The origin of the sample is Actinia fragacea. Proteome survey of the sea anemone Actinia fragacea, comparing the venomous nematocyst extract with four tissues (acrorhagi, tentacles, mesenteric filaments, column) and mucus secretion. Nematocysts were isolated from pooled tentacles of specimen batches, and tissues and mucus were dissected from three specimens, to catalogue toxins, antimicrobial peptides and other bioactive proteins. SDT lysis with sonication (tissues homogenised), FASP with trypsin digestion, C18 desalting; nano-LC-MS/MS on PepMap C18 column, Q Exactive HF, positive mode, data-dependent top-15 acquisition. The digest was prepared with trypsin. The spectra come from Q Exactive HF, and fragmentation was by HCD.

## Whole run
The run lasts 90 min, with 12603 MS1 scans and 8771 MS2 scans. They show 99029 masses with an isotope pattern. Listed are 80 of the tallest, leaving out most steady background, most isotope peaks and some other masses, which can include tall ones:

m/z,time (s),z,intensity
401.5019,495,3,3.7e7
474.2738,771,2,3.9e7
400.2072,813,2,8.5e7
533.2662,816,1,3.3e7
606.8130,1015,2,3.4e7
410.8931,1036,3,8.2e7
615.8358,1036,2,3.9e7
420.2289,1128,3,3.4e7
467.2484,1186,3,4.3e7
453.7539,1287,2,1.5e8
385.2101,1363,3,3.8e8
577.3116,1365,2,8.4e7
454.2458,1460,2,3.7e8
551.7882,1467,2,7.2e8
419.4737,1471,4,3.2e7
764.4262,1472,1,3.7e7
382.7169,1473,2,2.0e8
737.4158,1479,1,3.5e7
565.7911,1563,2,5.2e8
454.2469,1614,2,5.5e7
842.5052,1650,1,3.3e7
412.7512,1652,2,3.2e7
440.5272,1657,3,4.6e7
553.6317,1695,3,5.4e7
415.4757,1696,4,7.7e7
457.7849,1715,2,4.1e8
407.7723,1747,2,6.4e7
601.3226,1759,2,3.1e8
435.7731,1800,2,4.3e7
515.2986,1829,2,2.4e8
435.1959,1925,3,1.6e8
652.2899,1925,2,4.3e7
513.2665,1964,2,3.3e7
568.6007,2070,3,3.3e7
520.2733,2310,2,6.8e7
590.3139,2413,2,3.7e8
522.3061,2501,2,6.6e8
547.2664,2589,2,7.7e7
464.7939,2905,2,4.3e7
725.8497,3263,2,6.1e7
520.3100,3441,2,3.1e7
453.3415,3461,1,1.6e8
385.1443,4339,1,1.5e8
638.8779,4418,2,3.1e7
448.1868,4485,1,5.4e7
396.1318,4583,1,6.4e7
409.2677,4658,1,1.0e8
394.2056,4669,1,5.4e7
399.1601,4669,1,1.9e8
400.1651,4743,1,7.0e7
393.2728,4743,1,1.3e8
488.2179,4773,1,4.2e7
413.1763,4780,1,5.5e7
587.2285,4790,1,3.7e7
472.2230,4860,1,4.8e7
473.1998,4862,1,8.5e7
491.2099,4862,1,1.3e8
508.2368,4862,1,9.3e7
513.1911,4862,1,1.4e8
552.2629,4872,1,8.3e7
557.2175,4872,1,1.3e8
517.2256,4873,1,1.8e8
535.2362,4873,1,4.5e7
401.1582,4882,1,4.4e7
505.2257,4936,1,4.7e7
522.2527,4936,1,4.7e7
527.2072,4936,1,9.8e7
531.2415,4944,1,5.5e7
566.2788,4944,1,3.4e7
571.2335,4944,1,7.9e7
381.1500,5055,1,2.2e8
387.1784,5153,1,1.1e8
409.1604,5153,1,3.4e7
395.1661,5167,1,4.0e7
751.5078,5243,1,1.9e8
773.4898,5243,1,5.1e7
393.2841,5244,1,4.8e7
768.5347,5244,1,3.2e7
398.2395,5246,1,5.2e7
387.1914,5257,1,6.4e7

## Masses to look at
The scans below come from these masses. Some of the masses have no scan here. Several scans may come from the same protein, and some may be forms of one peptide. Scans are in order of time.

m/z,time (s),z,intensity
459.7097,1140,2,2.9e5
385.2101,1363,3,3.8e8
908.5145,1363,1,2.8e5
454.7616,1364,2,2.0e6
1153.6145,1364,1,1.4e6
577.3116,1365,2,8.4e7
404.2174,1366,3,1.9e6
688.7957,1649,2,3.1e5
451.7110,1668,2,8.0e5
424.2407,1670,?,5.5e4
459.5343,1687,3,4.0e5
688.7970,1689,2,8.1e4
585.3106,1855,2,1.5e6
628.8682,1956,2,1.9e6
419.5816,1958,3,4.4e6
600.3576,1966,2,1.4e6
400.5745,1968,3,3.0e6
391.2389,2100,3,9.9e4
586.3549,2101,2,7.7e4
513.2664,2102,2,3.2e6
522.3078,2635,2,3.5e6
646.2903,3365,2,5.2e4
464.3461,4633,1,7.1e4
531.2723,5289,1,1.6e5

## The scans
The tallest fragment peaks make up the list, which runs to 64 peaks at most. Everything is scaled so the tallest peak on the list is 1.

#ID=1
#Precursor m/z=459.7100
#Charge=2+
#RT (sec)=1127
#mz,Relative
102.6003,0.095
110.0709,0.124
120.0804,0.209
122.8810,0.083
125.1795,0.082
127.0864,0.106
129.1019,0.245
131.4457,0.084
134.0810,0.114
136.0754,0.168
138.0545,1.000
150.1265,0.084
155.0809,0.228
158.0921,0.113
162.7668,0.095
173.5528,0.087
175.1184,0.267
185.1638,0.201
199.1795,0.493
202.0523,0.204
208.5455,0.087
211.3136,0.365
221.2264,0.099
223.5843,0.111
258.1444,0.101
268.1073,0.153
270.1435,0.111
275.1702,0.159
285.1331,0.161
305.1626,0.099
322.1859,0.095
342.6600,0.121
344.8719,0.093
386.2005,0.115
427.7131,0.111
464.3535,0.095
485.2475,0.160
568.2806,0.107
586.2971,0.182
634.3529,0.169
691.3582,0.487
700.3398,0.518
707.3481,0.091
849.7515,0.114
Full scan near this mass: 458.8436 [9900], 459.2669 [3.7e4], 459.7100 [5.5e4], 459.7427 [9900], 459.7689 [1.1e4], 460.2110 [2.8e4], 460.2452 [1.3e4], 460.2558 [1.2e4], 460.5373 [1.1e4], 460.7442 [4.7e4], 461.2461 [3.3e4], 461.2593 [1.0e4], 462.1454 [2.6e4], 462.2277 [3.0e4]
Peptide call: AM[Oxidation]NTYFR
Match probability: 99%
From: DELTA-actitoxin-Afr1a (B9W5G6, Actinia fragacea)
Matched peaks: {"imm. F": 120.0804, "imm. Y": 136.0754, "b2-CH4SO": 155.0809, "y1-NH3": 158.0921, "y1": 175.1184, "y2-NH3": 305.1626, "y2": 322.1859, "precursor-CH4SO^2": 427.7131, "y3": 485.2475, "y4-H2O": 568.2806, "y4": 586.2971, "y5": 700.3398}

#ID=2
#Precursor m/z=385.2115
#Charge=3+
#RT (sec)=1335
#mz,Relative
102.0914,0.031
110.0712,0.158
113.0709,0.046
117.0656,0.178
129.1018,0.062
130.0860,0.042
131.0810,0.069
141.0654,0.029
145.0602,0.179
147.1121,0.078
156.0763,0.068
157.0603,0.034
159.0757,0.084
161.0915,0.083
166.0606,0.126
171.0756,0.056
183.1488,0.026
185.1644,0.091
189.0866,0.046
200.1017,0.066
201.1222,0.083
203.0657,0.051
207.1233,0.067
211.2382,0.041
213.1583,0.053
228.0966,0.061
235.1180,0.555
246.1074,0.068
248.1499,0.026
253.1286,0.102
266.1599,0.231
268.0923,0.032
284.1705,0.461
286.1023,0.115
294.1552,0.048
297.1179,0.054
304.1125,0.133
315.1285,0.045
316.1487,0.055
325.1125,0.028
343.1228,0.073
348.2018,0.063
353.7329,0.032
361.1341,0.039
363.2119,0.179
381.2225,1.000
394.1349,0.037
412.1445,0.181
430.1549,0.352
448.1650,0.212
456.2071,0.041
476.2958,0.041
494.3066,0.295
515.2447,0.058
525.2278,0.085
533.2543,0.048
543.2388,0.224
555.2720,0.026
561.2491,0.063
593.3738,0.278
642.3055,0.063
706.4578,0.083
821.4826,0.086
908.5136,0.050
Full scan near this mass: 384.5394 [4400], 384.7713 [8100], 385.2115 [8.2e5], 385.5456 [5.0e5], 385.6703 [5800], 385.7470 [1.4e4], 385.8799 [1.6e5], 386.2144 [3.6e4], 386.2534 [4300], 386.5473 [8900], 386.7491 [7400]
Peptide call: SGTSDIVLPHK
Match probability: 99%
From: DELTA-actitoxin-Afr1a (B9W5G6, Actinia fragacea)
Matched peaks: {"imm. H": 110.0712, "a2": 117.0656, "y1-H2O": 129.1018, "y1-NH3": 130.0860, "internal GT-CO": 131.0810, "internal GT-H2O": 141.0654, "b2": 145.0602, "y1": 147.1121, "internal GT": 159.0757, "internal TS-CO": 161.0915, "internal TS-H2O": 171.0756, "internal IV-CO": 185.1644, "internal TS": 189.0866, "internal SD": 203.0657, "internal PH-CO": 207.1233, "internal IV": 213.1583, "b3-H2O": 228.0966, "internal PH": 235.1180, "b3": 246.1074, "y2-H2O": 266.1599, "y2": 284.1705, "internal TSD-H2O": 286.1023, "internal TSD": 304.1125, "b4-H2O": 315.1285, "internal SDI": 316.1487, "internal LPH": 348.2018, "y6^2": 353.7329, "internal GTSD": 361.1341, "y3-H2O": 363.2119, "y3": 381.2225, "b5-H2O": 430.1549, "b5": 448.1650, "y4-H2O": 476.2958, "y4": 494.3066, "a6": 533.2543, "b6-H2O": 543.2388, "b6": 561.2491, "y5": 593.3738, "b7-H2O": 642.3055, "y6": 706.4578, "y7": 821.4826, "y8": 908.5136}

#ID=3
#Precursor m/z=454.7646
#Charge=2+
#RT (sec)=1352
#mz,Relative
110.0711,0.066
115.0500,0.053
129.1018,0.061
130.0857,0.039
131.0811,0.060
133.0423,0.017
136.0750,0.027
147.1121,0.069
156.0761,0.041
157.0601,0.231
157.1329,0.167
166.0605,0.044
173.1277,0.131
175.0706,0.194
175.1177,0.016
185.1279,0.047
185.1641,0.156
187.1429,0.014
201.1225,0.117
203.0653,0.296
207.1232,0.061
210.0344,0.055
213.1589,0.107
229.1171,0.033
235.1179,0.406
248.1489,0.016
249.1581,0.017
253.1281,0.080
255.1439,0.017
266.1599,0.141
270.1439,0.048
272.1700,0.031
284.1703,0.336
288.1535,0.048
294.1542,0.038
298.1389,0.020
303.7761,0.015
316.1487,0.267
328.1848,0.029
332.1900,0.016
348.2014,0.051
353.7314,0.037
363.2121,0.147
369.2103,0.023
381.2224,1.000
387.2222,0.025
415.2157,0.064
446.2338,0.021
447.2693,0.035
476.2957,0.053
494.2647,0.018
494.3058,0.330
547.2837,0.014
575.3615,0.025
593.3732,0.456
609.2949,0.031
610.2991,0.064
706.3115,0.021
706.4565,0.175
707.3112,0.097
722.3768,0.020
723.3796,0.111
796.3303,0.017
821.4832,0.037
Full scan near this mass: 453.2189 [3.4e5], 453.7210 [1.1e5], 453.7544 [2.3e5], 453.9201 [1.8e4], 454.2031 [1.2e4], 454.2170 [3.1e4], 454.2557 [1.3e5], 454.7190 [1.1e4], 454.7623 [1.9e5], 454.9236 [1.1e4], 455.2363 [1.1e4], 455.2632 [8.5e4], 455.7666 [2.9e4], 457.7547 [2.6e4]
Compared with scan 2, the neutral mass is about 245.10 Da lighter. The two peak together, so the shorter may have broken off the longer in the ion source. The peaks in common include scan 2's y1, y2, y3, y4, y5, y6, y6^2 and y7. Shifted by that mass: scan 2's b5 to 203.0653 (b2 here), b6 to 316.1487 (b3 here).
Peptide call: SDIVLPHK
Match probability: 99%
From: DELTA-actitoxin-Afr1a (B9W5G6, Actinia fragacea)
Matched peaks: {"imm. H": 110.0711, "y1-H2O": 129.1018, "y1-NH3": 130.0857, "y1": 147.1121, "a2": 175.0706, "internal IV-CO": 185.1641, "internal DI-CO": 201.1225, "b2": 203.0653, "internal PH-CO": 207.1232, "internal IV": 213.1589, "internal DI": 229.1171, "internal PH": 235.1179, "y2-H2O": 266.1599, "y2": 284.1703, "a3": 288.1535, "b3-H2O": 298.1389, "b3": 316.1487, "internal DIV": 328.1848, "internal LPH": 348.2014, "y6^2": 353.7314, "y3-H2O": 363.2121, "y3": 381.2224, "a4": 387.2222, "b4": 415.2157, "internal VLPH": 447.2693, "y4-H2O": 476.2957, "y4": 494.3058, "y5": 593.3732, "y6": 706.4565, "y7": 821.4832}

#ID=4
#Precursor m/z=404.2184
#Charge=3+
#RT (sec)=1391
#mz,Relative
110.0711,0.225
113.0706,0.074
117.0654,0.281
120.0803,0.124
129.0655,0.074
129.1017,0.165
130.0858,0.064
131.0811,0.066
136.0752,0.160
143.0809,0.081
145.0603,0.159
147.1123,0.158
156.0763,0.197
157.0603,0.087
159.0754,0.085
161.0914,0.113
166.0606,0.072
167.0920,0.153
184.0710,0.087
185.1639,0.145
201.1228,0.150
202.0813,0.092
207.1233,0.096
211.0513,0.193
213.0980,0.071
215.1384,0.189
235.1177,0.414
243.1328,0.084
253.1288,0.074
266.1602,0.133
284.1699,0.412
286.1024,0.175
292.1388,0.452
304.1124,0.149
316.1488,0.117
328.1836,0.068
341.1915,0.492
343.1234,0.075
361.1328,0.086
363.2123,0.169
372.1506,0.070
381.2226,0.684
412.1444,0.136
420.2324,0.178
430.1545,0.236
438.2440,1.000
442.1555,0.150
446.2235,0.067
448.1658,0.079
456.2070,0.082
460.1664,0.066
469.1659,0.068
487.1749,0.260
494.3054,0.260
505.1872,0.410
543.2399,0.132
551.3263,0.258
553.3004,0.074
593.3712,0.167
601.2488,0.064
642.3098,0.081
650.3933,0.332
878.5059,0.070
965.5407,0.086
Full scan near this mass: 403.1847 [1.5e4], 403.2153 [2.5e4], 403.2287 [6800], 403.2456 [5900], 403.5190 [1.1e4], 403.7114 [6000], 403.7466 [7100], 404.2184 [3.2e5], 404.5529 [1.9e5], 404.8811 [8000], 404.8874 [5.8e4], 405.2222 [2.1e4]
Against scan 2, this peptide measures about 57.02 Da heavier. Recurring here: that scan's b2, b5 and y1. Shifted by that mass: that scan's y2 to 341.1915, y3 to 438.2440, y4 to 551.3263, y5 to 650.3933, y7 to 878.5059.
Peptide call: SGTSDIVLPH[Carbamidomethyl]K
Match probability: 55%
Next best: SGTSD[Carbamidomethyl]IVLPHK - 10%
These differ only in where the modification sits.
From: DELTA-actitoxin-Afr1a (B9W5G6, Actinia fragacea), if the peptide is right
Matched peaks, assuming the first: {"imm. H": 110.0711, "a2": 117.0654, "y1-H2O": 129.1017, "y1-NH3": 130.0858, "b2": 145.0603, "y1": 147.1123, "internal TSD-H2O": 286.1024, "internal TSD": 304.1124, "internal SDI": 316.1488, "internal DIV": 328.1836, "y2": 341.1915, "internal GTSD": 361.1328, "y3-H2O": 420.2324, "b5-H2O": 430.1545, "y3": 438.2440, "b5": 448.1658, "b6-H2O": 543.2399, "y4": 551.3263, "y10-H2O^2": 553.3004, "b7-H2O": 642.3098, "y5": 650.3933, "y7": 878.5059, "y8": 965.5407}

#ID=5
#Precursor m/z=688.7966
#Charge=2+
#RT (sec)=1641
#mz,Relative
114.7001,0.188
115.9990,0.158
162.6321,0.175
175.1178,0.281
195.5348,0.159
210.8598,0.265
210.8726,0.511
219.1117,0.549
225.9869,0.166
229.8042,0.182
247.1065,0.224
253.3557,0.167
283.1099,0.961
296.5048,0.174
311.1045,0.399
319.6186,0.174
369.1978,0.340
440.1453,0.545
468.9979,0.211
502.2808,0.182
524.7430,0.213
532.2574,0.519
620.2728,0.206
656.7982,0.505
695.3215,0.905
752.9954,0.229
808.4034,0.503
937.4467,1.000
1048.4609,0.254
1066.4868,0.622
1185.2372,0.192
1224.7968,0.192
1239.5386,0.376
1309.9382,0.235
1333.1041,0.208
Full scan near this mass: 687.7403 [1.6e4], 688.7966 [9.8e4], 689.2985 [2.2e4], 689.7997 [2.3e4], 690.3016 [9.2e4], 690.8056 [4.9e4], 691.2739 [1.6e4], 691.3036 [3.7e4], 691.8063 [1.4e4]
Peptide call: M[Oxidation]YEELYYH[Carbamidomethyl]R
Match probability: 90%
From: DELTA-actitoxin-Afr1a (B9W5G6, Actinia fragacea)
Matched peaks: {"y1": 175.1178, "b2-CH4SO": 247.1065, "a2": 283.1099, "b2": 311.1045, "y2": 369.1978, "b3": 440.1453, "y7-H2O^2": 524.7430, "y3": 532.2574, "precursor-CH4SO^2": 656.7982, "y4": 695.3215, "y5": 808.4034, "y6": 937.4467, "y7": 1066.4868}

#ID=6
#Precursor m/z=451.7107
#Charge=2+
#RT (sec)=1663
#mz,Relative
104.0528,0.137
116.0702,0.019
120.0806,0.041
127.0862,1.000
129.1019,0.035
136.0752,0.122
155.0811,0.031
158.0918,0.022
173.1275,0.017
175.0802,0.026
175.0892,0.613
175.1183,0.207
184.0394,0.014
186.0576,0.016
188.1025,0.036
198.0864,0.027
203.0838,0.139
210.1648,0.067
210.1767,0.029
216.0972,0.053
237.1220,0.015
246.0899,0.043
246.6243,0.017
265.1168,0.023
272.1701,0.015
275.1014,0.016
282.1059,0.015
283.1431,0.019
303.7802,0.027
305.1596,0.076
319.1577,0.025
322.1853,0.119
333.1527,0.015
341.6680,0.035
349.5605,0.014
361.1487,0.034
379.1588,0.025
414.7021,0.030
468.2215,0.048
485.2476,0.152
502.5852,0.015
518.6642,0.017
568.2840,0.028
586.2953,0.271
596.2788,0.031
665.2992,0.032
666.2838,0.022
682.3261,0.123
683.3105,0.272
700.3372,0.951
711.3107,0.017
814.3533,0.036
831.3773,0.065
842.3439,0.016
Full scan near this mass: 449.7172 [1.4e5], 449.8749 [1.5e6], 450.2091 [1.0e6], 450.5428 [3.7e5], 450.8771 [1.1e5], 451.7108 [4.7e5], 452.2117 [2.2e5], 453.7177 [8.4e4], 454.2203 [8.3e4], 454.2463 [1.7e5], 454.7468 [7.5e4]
Relative to scan 1, this peptide measures about 16.00 Da lighter. Shared peaks include scan 1's y1, y2, y3, y4 and y5.
Peptide call: AMNTYFR
Match probability: 99%
From: DELTA-actitoxin-Afr1a (B9W5G6, Actinia fragacea)
Matched peaks: {"imm. M": 104.0528, "imm. F": 120.0806, "imm. Y": 136.0752, "y1-NH3": 158.0918, "a2": 175.0892, "y1": 175.1183, "internal NT-CO": 188.1025, "internal NT-H2O": 198.0864, "b2": 203.0838, "internal NT": 216.0972, "internal TY-CO": 237.1220, "internal MN": 246.0899, "internal TY": 265.1168, "y2-NH3": 305.1596, "y2": 322.1853, "y5-H2O^2": 341.6680, "internal NTY-H2O": 361.1487, "internal NTY": 379.1588, "y3-NH3": 468.2215, "y3": 485.2476, "y4-H2O": 568.2840, "y4": 586.2953, "y5-H2O": 682.3261, "y5-NH3": 683.3105, "y5": 700.3372, "y6-NH3": 814.3533, "y6": 831.3773}

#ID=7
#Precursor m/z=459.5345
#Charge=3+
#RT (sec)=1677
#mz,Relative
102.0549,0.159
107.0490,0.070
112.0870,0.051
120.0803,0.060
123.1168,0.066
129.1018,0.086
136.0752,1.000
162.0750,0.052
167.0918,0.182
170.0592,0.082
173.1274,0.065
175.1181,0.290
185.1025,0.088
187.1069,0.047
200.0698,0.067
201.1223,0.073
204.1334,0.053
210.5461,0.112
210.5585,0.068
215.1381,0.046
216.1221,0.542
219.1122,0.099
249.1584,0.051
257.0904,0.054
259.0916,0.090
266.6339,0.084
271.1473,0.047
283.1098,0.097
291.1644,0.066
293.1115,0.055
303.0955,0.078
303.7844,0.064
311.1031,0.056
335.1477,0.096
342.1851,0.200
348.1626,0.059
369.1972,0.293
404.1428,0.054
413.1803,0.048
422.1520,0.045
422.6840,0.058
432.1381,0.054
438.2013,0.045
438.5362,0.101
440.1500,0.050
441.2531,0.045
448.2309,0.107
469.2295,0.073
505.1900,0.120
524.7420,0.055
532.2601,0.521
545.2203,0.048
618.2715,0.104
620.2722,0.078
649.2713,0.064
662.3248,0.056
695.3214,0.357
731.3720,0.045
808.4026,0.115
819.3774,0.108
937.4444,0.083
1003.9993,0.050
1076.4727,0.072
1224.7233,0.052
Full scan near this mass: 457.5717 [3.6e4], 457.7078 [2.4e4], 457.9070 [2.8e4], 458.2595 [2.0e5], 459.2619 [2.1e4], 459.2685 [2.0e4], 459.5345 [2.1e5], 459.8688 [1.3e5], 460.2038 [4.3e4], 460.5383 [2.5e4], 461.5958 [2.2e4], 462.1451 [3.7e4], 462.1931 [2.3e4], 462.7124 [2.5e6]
The same neutral mass as scan 5, in a different charge state. The peaks in common include that scan's b2, b3, y1, y2, y3, y4, y5 and y6.
Peptide call: M[Oxidation]YEELYYH[Carbamidomethyl]R
Match probability: 90%
From: DELTA-actitoxin-Afr1a (B9W5G6, Actinia fragacea)
Matched peaks: {"imm. E": 102.0549, "imm. R-NH3": 112.0870, "imm. Y": 136.0752, "y1": 175.1181, "y2^2": 185.1025, "internal EE": 259.0916, "y3^2": 266.6339, "a2": 283.1098, "internal YE": 293.1115, "b2": 311.1031, "y4^2": 348.1626, "y2": 369.1972, "internal YEE-H2O": 404.1428, "internal YEE": 422.1520, "precursor-CH4SO^3": 438.2013, "b3": 440.1500, "y6^2": 469.2295, "b4-CH4SO": 505.1900, "y7-H2O^2": 524.7420, "y3": 532.2601, "b5-CH4SO": 618.2715, "y4": 695.3214, "y5": 808.4026, "y6": 937.4444}

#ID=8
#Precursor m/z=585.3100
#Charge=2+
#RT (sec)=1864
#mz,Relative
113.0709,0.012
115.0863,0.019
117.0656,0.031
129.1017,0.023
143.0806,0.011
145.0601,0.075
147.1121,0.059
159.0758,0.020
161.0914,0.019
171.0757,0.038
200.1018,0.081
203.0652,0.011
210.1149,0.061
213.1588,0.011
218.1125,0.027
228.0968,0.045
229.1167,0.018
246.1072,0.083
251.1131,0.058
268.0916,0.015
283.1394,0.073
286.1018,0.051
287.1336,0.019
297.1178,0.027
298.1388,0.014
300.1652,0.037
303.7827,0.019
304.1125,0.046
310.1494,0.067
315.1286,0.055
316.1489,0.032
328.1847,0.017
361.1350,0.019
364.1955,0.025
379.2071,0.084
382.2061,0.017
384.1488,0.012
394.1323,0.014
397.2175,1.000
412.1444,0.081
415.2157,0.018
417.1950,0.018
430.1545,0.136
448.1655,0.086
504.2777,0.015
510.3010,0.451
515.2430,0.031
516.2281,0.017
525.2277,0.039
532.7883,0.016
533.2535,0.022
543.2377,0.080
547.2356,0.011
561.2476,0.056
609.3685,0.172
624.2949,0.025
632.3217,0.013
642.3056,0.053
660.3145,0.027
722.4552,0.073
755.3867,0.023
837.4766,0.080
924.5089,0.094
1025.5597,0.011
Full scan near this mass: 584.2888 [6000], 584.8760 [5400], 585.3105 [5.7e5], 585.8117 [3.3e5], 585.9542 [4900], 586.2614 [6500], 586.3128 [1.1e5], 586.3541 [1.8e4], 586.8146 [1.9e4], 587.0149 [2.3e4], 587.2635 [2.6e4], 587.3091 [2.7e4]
Compared with scan 2, the neutral mass is about 15.99 Da heavier. Recurring here: scan 2's b2, b3, b5, b6 and y1. Shifted by that mass: that scan's y2 to 300.1652, y3 to 397.2175, y4 to 510.3010, y5 to 609.3685, y6 to 722.4552.
Peptide call: SGTSDIVLPH[Oxidation]K
Match probability: 70%
Next best: SGTSDIVLP[Oxidation]HK - 5%
These differ only in where the modification sits.
From: DELTA-actitoxin-Afr1a (B9W5G6, Actinia fragacea), if the peptide is right
Matched peaks, assuming the first: {"a2": 117.0656, "y1-H2O": 129.1017, "b2": 145.0601, "y1": 147.1121, "internal GT": 159.0758, "internal SD": 203.0652, "internal IV": 213.1588, "a3": 218.1125, "b3-H2O": 228.0968, "internal DI": 229.1167, "b3": 246.1072, "internal PH[Oxidation]": 251.1131, "y2-NH3": 283.1394, "internal TSD-H2O": 286.1018, "internal SDI-H2O": 298.1388, "y2": 300.1652, "internal TSD": 304.1125, "b4-H2O": 315.1286, "internal SDI": 316.1489, "internal DIV": 328.1847, "internal GTSD": 361.1350, "internal LPH[Oxidation]": 364.1955, "y3-H2O": 379.2071, "y3": 397.2175, "internal SDIV": 415.2157, "internal TSDI": 417.1950, "b5-H2O": 430.1545, "b5": 448.1655, "y9-H2O^2": 504.2777, "y4": 510.3010, "y10-H2O^2": 532.7883, "a6": 533.2535, "b6-H2O": 543.2377, "b6": 561.2476, "y5": 609.3685, "a7": 632.3217, "b7-H2O": 642.3056, "b7": 660.3145, "y6": 722.4552, "b8-H2O": 755.3867, "y7": 837.4766, "y8": 924.5089, "y9": 1025.5597}

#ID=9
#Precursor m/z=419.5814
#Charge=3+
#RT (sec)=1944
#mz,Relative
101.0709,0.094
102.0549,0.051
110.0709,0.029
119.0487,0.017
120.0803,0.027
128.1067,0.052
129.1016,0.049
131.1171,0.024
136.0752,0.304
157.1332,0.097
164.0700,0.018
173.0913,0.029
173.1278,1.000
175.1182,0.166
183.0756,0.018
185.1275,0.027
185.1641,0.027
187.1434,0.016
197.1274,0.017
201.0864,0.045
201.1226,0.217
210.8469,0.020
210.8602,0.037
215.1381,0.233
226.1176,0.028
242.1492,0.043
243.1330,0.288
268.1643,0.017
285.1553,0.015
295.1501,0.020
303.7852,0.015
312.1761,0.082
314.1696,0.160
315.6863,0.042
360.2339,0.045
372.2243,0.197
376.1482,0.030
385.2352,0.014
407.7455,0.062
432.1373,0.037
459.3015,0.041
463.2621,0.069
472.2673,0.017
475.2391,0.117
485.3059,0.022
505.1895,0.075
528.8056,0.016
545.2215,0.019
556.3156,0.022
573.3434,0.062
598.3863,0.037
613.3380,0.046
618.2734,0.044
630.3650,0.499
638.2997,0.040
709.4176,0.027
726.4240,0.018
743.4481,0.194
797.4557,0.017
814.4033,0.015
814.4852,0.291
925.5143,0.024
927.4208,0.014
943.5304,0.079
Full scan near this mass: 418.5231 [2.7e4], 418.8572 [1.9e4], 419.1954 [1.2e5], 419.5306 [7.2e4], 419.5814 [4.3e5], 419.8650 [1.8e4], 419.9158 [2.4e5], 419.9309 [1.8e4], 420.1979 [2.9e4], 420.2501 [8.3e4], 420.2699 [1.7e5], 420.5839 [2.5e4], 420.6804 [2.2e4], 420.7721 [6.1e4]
Peptide call: TVLEALGNVK[Carbamidomethyl]R
Match probability: 90%
From: DELTA-actitoxin-Afr1a (B9W5G6, Actinia fragacea)
Matched peaks: {"imm. E": 102.0549, "internal AL-CO": 157.1332, "internal EA-CO": 173.0913, "a2": 173.1278, "y1": 175.1182, "internal EA-H2O": 183.0756, "internal AL": 185.1275, "internal EA": 201.0864, "b2": 201.1226, "internal LE-CO": 215.1381, "internal ALG": 242.1492, "internal LE": 243.1330, "internal LGN": 285.1553, "internal LEA": 314.1696, "y5^2": 315.6863, "y2": 360.2339, "y6^2": 372.2243, "y7^2": 407.7455, "y3": 459.3015, "y8-H2O^2": 463.2621, "y8^2": 472.2673, "y9^2": 528.8056, "y4-NH3": 556.3156, "y4": 573.3434, "y5-NH3": 613.3380, "y5": 630.3650, "y6-NH3": 726.4240, "y6": 743.4481, "y7-NH3": 797.4557, "y7": 814.4852, "y8-H2O": 925.5143, "y8": 943.5304}

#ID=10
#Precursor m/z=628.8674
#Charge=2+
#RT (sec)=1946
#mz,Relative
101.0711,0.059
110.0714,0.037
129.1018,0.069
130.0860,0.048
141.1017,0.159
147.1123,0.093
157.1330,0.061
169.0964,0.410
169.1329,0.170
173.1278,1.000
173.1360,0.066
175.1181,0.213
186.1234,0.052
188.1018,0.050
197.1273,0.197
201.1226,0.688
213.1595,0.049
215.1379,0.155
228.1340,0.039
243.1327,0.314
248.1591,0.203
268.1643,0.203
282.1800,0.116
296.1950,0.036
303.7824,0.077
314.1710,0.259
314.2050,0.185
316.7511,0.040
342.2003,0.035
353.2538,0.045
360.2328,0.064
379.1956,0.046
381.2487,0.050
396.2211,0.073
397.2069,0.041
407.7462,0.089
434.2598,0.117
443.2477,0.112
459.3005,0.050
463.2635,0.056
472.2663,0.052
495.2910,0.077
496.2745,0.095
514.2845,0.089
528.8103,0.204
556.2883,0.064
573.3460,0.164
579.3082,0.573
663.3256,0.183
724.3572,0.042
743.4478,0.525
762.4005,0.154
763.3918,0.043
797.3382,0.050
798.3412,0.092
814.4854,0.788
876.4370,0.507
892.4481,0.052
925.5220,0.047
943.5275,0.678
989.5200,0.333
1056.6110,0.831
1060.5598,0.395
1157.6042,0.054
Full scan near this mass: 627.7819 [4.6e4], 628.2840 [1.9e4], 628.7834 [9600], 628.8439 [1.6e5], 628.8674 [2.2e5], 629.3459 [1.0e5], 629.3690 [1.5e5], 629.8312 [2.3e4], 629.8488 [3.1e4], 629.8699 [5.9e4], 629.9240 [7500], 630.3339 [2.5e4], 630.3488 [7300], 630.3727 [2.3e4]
The same neutral mass as scan 9, in a different charge state and at about the same time. The peaks in common include scan 9's y3, y4, y6, y7, y7^2, y8, y8^2 and y9^2.
Peptide call: TVLEALGNVK[Carbamidomethyl]R
Match probability: 90%
From: DELTA-actitoxin-Afr1a (B9W5G6, Actinia fragacea)
Matched peaks: {"a2": 173.1278, "y1": 175.1181, "b2": 201.1226, "internal VL": 213.1595, "internal LE-CO": 215.1379, "internal LE": 243.1327, "b3-H2O": 296.1950, "internal LEA": 314.1710, "b3": 314.2050, "internal VLE": 342.2003, "y2": 360.2328, "y7^2": 407.7462, "b4": 443.2477, "y3": 459.3005, "y8-H2O^2": 463.2635, "y8^2": 472.2663, "b5-H2O": 496.2745, "b5": 514.2845, "y9^2": 528.8103, "y4": 573.3460, "y6": 743.4478, "y7": 814.4854, "y8-H2O": 925.5220, "y8": 943.5275, "y9": 1056.6110}

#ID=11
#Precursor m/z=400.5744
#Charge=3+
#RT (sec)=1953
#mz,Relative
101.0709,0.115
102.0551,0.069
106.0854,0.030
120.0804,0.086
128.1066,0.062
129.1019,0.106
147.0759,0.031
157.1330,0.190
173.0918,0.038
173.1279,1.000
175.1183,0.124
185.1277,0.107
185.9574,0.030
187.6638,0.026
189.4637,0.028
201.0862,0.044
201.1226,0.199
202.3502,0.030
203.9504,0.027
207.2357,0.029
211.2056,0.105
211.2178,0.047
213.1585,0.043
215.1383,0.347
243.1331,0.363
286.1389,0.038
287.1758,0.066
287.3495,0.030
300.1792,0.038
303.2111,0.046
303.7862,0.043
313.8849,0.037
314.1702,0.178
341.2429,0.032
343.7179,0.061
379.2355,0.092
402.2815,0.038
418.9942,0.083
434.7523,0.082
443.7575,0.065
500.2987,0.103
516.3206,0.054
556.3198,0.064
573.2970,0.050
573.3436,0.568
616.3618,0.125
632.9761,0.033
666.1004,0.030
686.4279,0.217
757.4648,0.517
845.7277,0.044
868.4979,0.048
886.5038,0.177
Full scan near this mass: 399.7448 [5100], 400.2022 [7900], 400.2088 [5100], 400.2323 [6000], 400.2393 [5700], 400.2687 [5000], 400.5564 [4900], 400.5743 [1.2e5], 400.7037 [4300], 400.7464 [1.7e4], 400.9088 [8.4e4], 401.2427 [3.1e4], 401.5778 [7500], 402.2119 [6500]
Compared with scan 10, the neutral mass is about 57.02 Da lighter. Shared peaks include that scan's b2 and y1. Shifted by that mass: that scan's y2 to 303.2111, y3 to 402.2815, y4 to 516.3206, y6 to 686.4279, y7 to 757.4648.
Peptide call: TVLEALGNVKR
Match probability: 99%
From: DELTA-actitoxin-Afr1a (B9W5G6, Actinia fragacea)
Matched peaks: {"imm. E": 102.0551, "internal AL-CO": 157.1330, "internal EA-CO": 173.0918, "a2": 173.1279, "y1": 175.1183, "internal AL": 185.1277, "internal EA": 201.0862, "b2": 201.1226, "internal VL": 213.1585, "internal LE-CO": 215.1383, "internal LE": 243.1331, "y5^2": 287.1758, "y2": 303.2111, "internal LEA": 314.1702, "y6^2": 343.7179, "y7^2": 379.2355, "y3": 402.2815, "y8-H2O^2": 434.7523, "y8^2": 443.7575, "y9^2": 500.2987, "y4": 516.3206, "y5-NH3": 556.3198, "y5": 573.3436, "y6": 686.4279, "y7": 757.4648, "y8-H2O": 868.4979, "y8": 886.5038}

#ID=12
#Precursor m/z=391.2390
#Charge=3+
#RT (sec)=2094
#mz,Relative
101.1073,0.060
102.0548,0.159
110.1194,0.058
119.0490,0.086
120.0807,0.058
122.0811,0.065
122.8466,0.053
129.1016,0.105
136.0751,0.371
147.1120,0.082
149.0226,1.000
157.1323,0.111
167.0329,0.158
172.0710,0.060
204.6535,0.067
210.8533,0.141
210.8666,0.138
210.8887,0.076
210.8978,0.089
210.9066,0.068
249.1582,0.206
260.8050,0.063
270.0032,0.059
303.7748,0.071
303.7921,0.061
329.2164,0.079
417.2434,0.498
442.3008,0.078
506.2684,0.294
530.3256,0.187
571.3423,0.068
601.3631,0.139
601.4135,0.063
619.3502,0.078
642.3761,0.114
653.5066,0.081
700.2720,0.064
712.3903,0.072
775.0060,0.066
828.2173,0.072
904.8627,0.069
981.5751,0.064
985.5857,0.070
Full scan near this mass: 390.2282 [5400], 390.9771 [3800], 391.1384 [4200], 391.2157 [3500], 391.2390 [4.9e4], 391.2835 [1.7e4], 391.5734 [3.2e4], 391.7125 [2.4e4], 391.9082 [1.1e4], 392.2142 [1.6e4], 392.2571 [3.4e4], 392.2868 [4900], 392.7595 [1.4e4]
Peptide call: KTVLEALGNVK
Match probability: 99%
From: DELTA-actitoxin-Afr1a (B9W5G6, Actinia fragacea)
Matched peaks: {"a1": 101.1073, "imm. E": 102.0548, "y1-H2O": 129.1016, "y1": 147.1120, "b3": 329.2164, "y4": 417.2434, "b4": 442.3008, "y5": 530.3256, "b5": 571.3423, "y6": 601.3631, "b6": 642.3761, "y7-H2O": 712.3903}

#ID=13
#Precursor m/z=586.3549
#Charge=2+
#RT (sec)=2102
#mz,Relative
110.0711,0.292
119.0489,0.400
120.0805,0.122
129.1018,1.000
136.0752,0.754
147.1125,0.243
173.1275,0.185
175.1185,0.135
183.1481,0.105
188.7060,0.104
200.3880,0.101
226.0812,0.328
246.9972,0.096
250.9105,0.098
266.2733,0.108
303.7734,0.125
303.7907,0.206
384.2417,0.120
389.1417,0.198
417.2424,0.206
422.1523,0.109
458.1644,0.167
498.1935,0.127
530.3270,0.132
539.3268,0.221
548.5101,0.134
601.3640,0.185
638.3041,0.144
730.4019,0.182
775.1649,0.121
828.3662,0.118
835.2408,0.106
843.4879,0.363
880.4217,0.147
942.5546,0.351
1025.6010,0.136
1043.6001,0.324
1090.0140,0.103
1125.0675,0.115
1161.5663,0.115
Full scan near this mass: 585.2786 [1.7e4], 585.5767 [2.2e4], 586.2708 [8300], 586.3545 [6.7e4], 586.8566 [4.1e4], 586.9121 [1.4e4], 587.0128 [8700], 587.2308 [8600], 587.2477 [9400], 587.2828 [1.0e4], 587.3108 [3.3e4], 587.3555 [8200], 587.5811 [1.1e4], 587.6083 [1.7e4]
The same neutral mass as scan 12, in a different charge state and at about the same time. Shared peaks include scan 12's y1, y4, y5 and y6.
Peptide call: KTVLEALGNVK
Match probability: 99%
From: DELTA-actitoxin-Afr1a (B9W5G6, Actinia fragacea)
Matched peaks: {"y1-H2O": 129.1018, "y1": 147.1125, "y4": 417.2424, "y5": 530.3270, "y6": 601.3640, "y7": 730.4019, "y8": 843.4879, "y9": 942.5546, "b10": 1025.6010, "y10": 1043.6001}

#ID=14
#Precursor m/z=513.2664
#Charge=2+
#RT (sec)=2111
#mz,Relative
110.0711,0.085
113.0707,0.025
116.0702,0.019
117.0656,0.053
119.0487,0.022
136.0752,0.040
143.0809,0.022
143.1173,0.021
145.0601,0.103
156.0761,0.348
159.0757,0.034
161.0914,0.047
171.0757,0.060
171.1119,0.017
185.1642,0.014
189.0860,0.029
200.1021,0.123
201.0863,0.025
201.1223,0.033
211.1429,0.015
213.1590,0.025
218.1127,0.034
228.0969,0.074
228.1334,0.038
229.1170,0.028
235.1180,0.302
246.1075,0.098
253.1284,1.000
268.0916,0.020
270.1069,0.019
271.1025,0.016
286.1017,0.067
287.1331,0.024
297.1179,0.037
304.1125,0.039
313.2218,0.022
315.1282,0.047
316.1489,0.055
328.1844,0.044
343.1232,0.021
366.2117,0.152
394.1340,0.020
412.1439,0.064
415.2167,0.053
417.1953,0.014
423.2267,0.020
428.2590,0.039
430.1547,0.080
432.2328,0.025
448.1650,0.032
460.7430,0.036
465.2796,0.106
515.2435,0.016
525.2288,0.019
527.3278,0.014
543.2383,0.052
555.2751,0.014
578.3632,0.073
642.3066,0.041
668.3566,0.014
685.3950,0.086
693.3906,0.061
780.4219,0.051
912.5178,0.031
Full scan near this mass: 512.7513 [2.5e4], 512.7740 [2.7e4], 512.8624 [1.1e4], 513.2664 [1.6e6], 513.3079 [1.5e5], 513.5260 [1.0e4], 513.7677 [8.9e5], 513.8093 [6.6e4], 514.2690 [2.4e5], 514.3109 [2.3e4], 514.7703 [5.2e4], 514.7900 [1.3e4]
Compared with scan 2, the neutral mass is about 128.09 Da lighter. Recurring here: scan 2's b2, b3 and b5. Moved by the same mass: that scan's y2 to 156.0761 (y1 here), y3 to 253.1284 (y2 here), y4 to 366.2117 (y3 here), y5 to 465.2796 (y4 here), y6 to 578.3632 (y5 here).
Peptide call: SGTSDIVLPH
Match probability: 99%
From: DELTA-actitoxin-Afr1a (B9W5G6, Actinia fragacea)
Matched peaks: {"imm. H": 110.0711, "a2": 117.0656, "b2": 145.0601, "y1": 156.0761, "internal GT": 159.0757, "internal TS-CO": 161.0914, "internal TS-H2O": 171.0757, "internal IV-CO": 185.1642, "internal TS": 189.0860, "internal DI-CO": 201.1223, "internal LP": 211.1429, "internal IV": 213.1590, "a3": 218.1127, "b3-H2O": 228.0969, "internal DI": 229.1170, "y2-H2O": 235.1180, "b3": 246.1075, "y2": 253.1284, "internal TSD-H2O": 286.1017, "internal TSD": 304.1125, "b4-H2O": 315.1282, "internal SDI": 316.1489, "internal DIV": 328.1844, "y3": 366.2117, "internal SDIV": 415.2167, "internal TSDI": 417.1953, "b5-H2O": 430.1547, "y8-H2O^2": 432.2328, "b5": 448.1650, "y9-H2O^2": 460.7430, "y4": 465.2796, "b6-H2O": 543.2383, "y5": 578.3632, "b7-H2O": 642.3066, "y6": 693.3906, "y7": 780.4219}

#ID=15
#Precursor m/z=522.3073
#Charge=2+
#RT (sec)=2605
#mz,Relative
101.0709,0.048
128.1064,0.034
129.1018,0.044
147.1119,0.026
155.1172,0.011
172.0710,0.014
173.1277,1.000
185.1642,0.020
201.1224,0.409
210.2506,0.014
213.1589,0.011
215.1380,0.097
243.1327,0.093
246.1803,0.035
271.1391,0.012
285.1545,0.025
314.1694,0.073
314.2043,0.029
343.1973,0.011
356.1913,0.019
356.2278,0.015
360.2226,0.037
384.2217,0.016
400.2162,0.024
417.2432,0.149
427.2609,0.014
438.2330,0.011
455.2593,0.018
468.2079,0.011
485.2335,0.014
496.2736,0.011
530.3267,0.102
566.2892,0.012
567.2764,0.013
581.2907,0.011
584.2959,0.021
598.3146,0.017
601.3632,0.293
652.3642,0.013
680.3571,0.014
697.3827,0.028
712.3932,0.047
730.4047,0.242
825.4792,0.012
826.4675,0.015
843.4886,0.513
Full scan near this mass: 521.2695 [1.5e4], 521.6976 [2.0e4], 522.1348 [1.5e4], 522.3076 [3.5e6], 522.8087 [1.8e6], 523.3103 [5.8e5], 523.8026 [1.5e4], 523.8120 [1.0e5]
Against scan 12, the neutral mass is about 128.10 Da lighter. The peaks in common include scan 12's y1, y4, y5 and y6. Moved by the same mass: scan 12's b3 to 201.1224 (b2 here), b4 to 314.2043 (b3 here).
Peptide call: TVLEALGNVK
Match probability: 99%
From: DELTA-actitoxin-Afr1a (B9W5G6, Actinia fragacea)
Matched peaks: {"y1-H2O": 129.1018, "y1": 147.1119, "internal GN": 172.0710, "a2": 173.1277, "internal VL-CO": 185.1642, "b2": 201.1224, "internal VL": 213.1589, "internal LE-CO": 215.1380, "internal LE": 243.1327, "y2": 246.1803, "internal GNV": 271.1391, "internal LGN": 285.1545, "internal LEA": 314.1694, "b3": 314.2043, "y3-NH3": 343.1973, "internal ALGN": 356.1913, "y3": 360.2226, "internal LGNV": 384.2217, "y4-NH3": 400.2162, "y4": 417.2432, "b5-H2O": 496.2736, "y5": 530.3267, "y6": 601.3632, "y7-H2O": 712.3932, "y7": 730.4047, "y8-H2O": 825.4792, "y8-NH3": 826.4675, "y8": 843.4886}

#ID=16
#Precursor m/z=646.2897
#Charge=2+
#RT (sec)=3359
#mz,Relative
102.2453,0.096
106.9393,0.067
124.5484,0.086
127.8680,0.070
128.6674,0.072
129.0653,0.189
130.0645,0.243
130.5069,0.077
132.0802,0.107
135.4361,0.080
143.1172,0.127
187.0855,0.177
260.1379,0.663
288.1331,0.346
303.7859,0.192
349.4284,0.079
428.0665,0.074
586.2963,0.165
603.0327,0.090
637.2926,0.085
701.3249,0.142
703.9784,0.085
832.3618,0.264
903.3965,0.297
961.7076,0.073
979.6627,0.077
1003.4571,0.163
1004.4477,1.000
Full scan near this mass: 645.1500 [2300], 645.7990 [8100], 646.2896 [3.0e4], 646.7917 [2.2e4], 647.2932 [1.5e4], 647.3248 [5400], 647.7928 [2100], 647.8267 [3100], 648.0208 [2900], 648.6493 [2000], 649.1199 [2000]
Peptide call: TWTAMN[Deamidated]TYFR
Match probability: 99%
From: DELTA-actitoxin-Afr1a (B9W5G6, Actinia fragacea)
Matched peaks: {"a2": 260.1379, "b2": 288.1331, "y4": 586.2963, "y5": 701.3249, "y6": 832.3618, "y7": 903.3965, "y8": 1004.4477}

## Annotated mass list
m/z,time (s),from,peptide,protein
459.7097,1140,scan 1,AM[Oxidation]NTYFR,DELTA-actitoxin-Afr1a (B9W5G6)
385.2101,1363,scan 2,SGTSDIVLPHK,DELTA-actitoxin-Afr1a (B9W5G6)
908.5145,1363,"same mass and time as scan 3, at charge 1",SDIVLPHK,DELTA-actitoxin-Afr1a (B9W5G6)
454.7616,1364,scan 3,SDIVLPHK,DELTA-actitoxin-Afr1a (B9W5G6)
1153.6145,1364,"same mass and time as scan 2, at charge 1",SGTSDIVLPHK,DELTA-actitoxin-Afr1a (B9W5G6)
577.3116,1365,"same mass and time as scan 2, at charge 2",SGTSDIVLPHK,DELTA-actitoxin-Afr1a (B9W5G6)
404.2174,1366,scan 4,SGTSDIVLPH[Carbamidomethyl]K (uncertain),"DELTA-actitoxin-Afr1a (B9W5G6), if the peptide is right"
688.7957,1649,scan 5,M[Oxidation]YEELYYH[Carbamidomethyl]R,DELTA-actitoxin-Afr1a (B9W5G6)
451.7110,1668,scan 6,AMNTYFR,DELTA-actitoxin-Afr1a (B9W5G6)
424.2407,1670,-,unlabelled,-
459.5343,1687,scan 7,M[Oxidation]YEELYYH[Carbamidomethyl]R,DELTA-actitoxin-Afr1a (B9W5G6)
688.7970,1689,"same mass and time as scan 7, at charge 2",M[Oxidation]YEELYYH[Carbamidomethyl]R,DELTA-actitoxin-Afr1a (B9W5G6)
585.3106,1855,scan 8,SGTSDIVLPH[Oxidation]K (uncertain),"DELTA-actitoxin-Afr1a (B9W5G6), if the peptide is right"
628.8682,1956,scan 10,TVLEALGNVK[Carbamidomethyl]R,DELTA-actitoxin-Afr1a (B9W5G6)
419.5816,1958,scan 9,TVLEALGNVK[Carbamidomethyl]R,DELTA-actitoxin-Afr1a (B9W5G6)
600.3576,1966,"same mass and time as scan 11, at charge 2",TVLEALGNVKR,DELTA-actitoxin-Afr1a (B9W5G6)
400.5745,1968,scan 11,TVLEALGNVKR,DELTA-actitoxin-Afr1a (B9W5G6)
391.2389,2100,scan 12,KTVLEALGNVK,DELTA-actitoxin-Afr1a (B9W5G6)
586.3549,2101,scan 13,KTVLEALGNVK,DELTA-actitoxin-Afr1a (B9W5G6)
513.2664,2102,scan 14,SGTSDIVLPH,DELTA-actitoxin-Afr1a (B9W5G6)
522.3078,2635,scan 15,TVLEALGNVK,DELTA-actitoxin-Afr1a (B9W5G6)
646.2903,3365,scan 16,TWTAMN[Deamidated]TYFR,DELTA-actitoxin-Afr1a (B9W5G6)
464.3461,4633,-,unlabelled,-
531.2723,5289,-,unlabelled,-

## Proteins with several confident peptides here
- Scans 1, 2, 3, 5, 6, 7, 9, 10, 11, 12, 13, 14, 15 and 16: 9 peptides of DELTA-actitoxin-Afr1a (B9W5G6, Actinia fragacea). These scans cover residues 20-31, 44-64 and 132-140 of its 179 residues. Scans 4 and 8 may belong here too.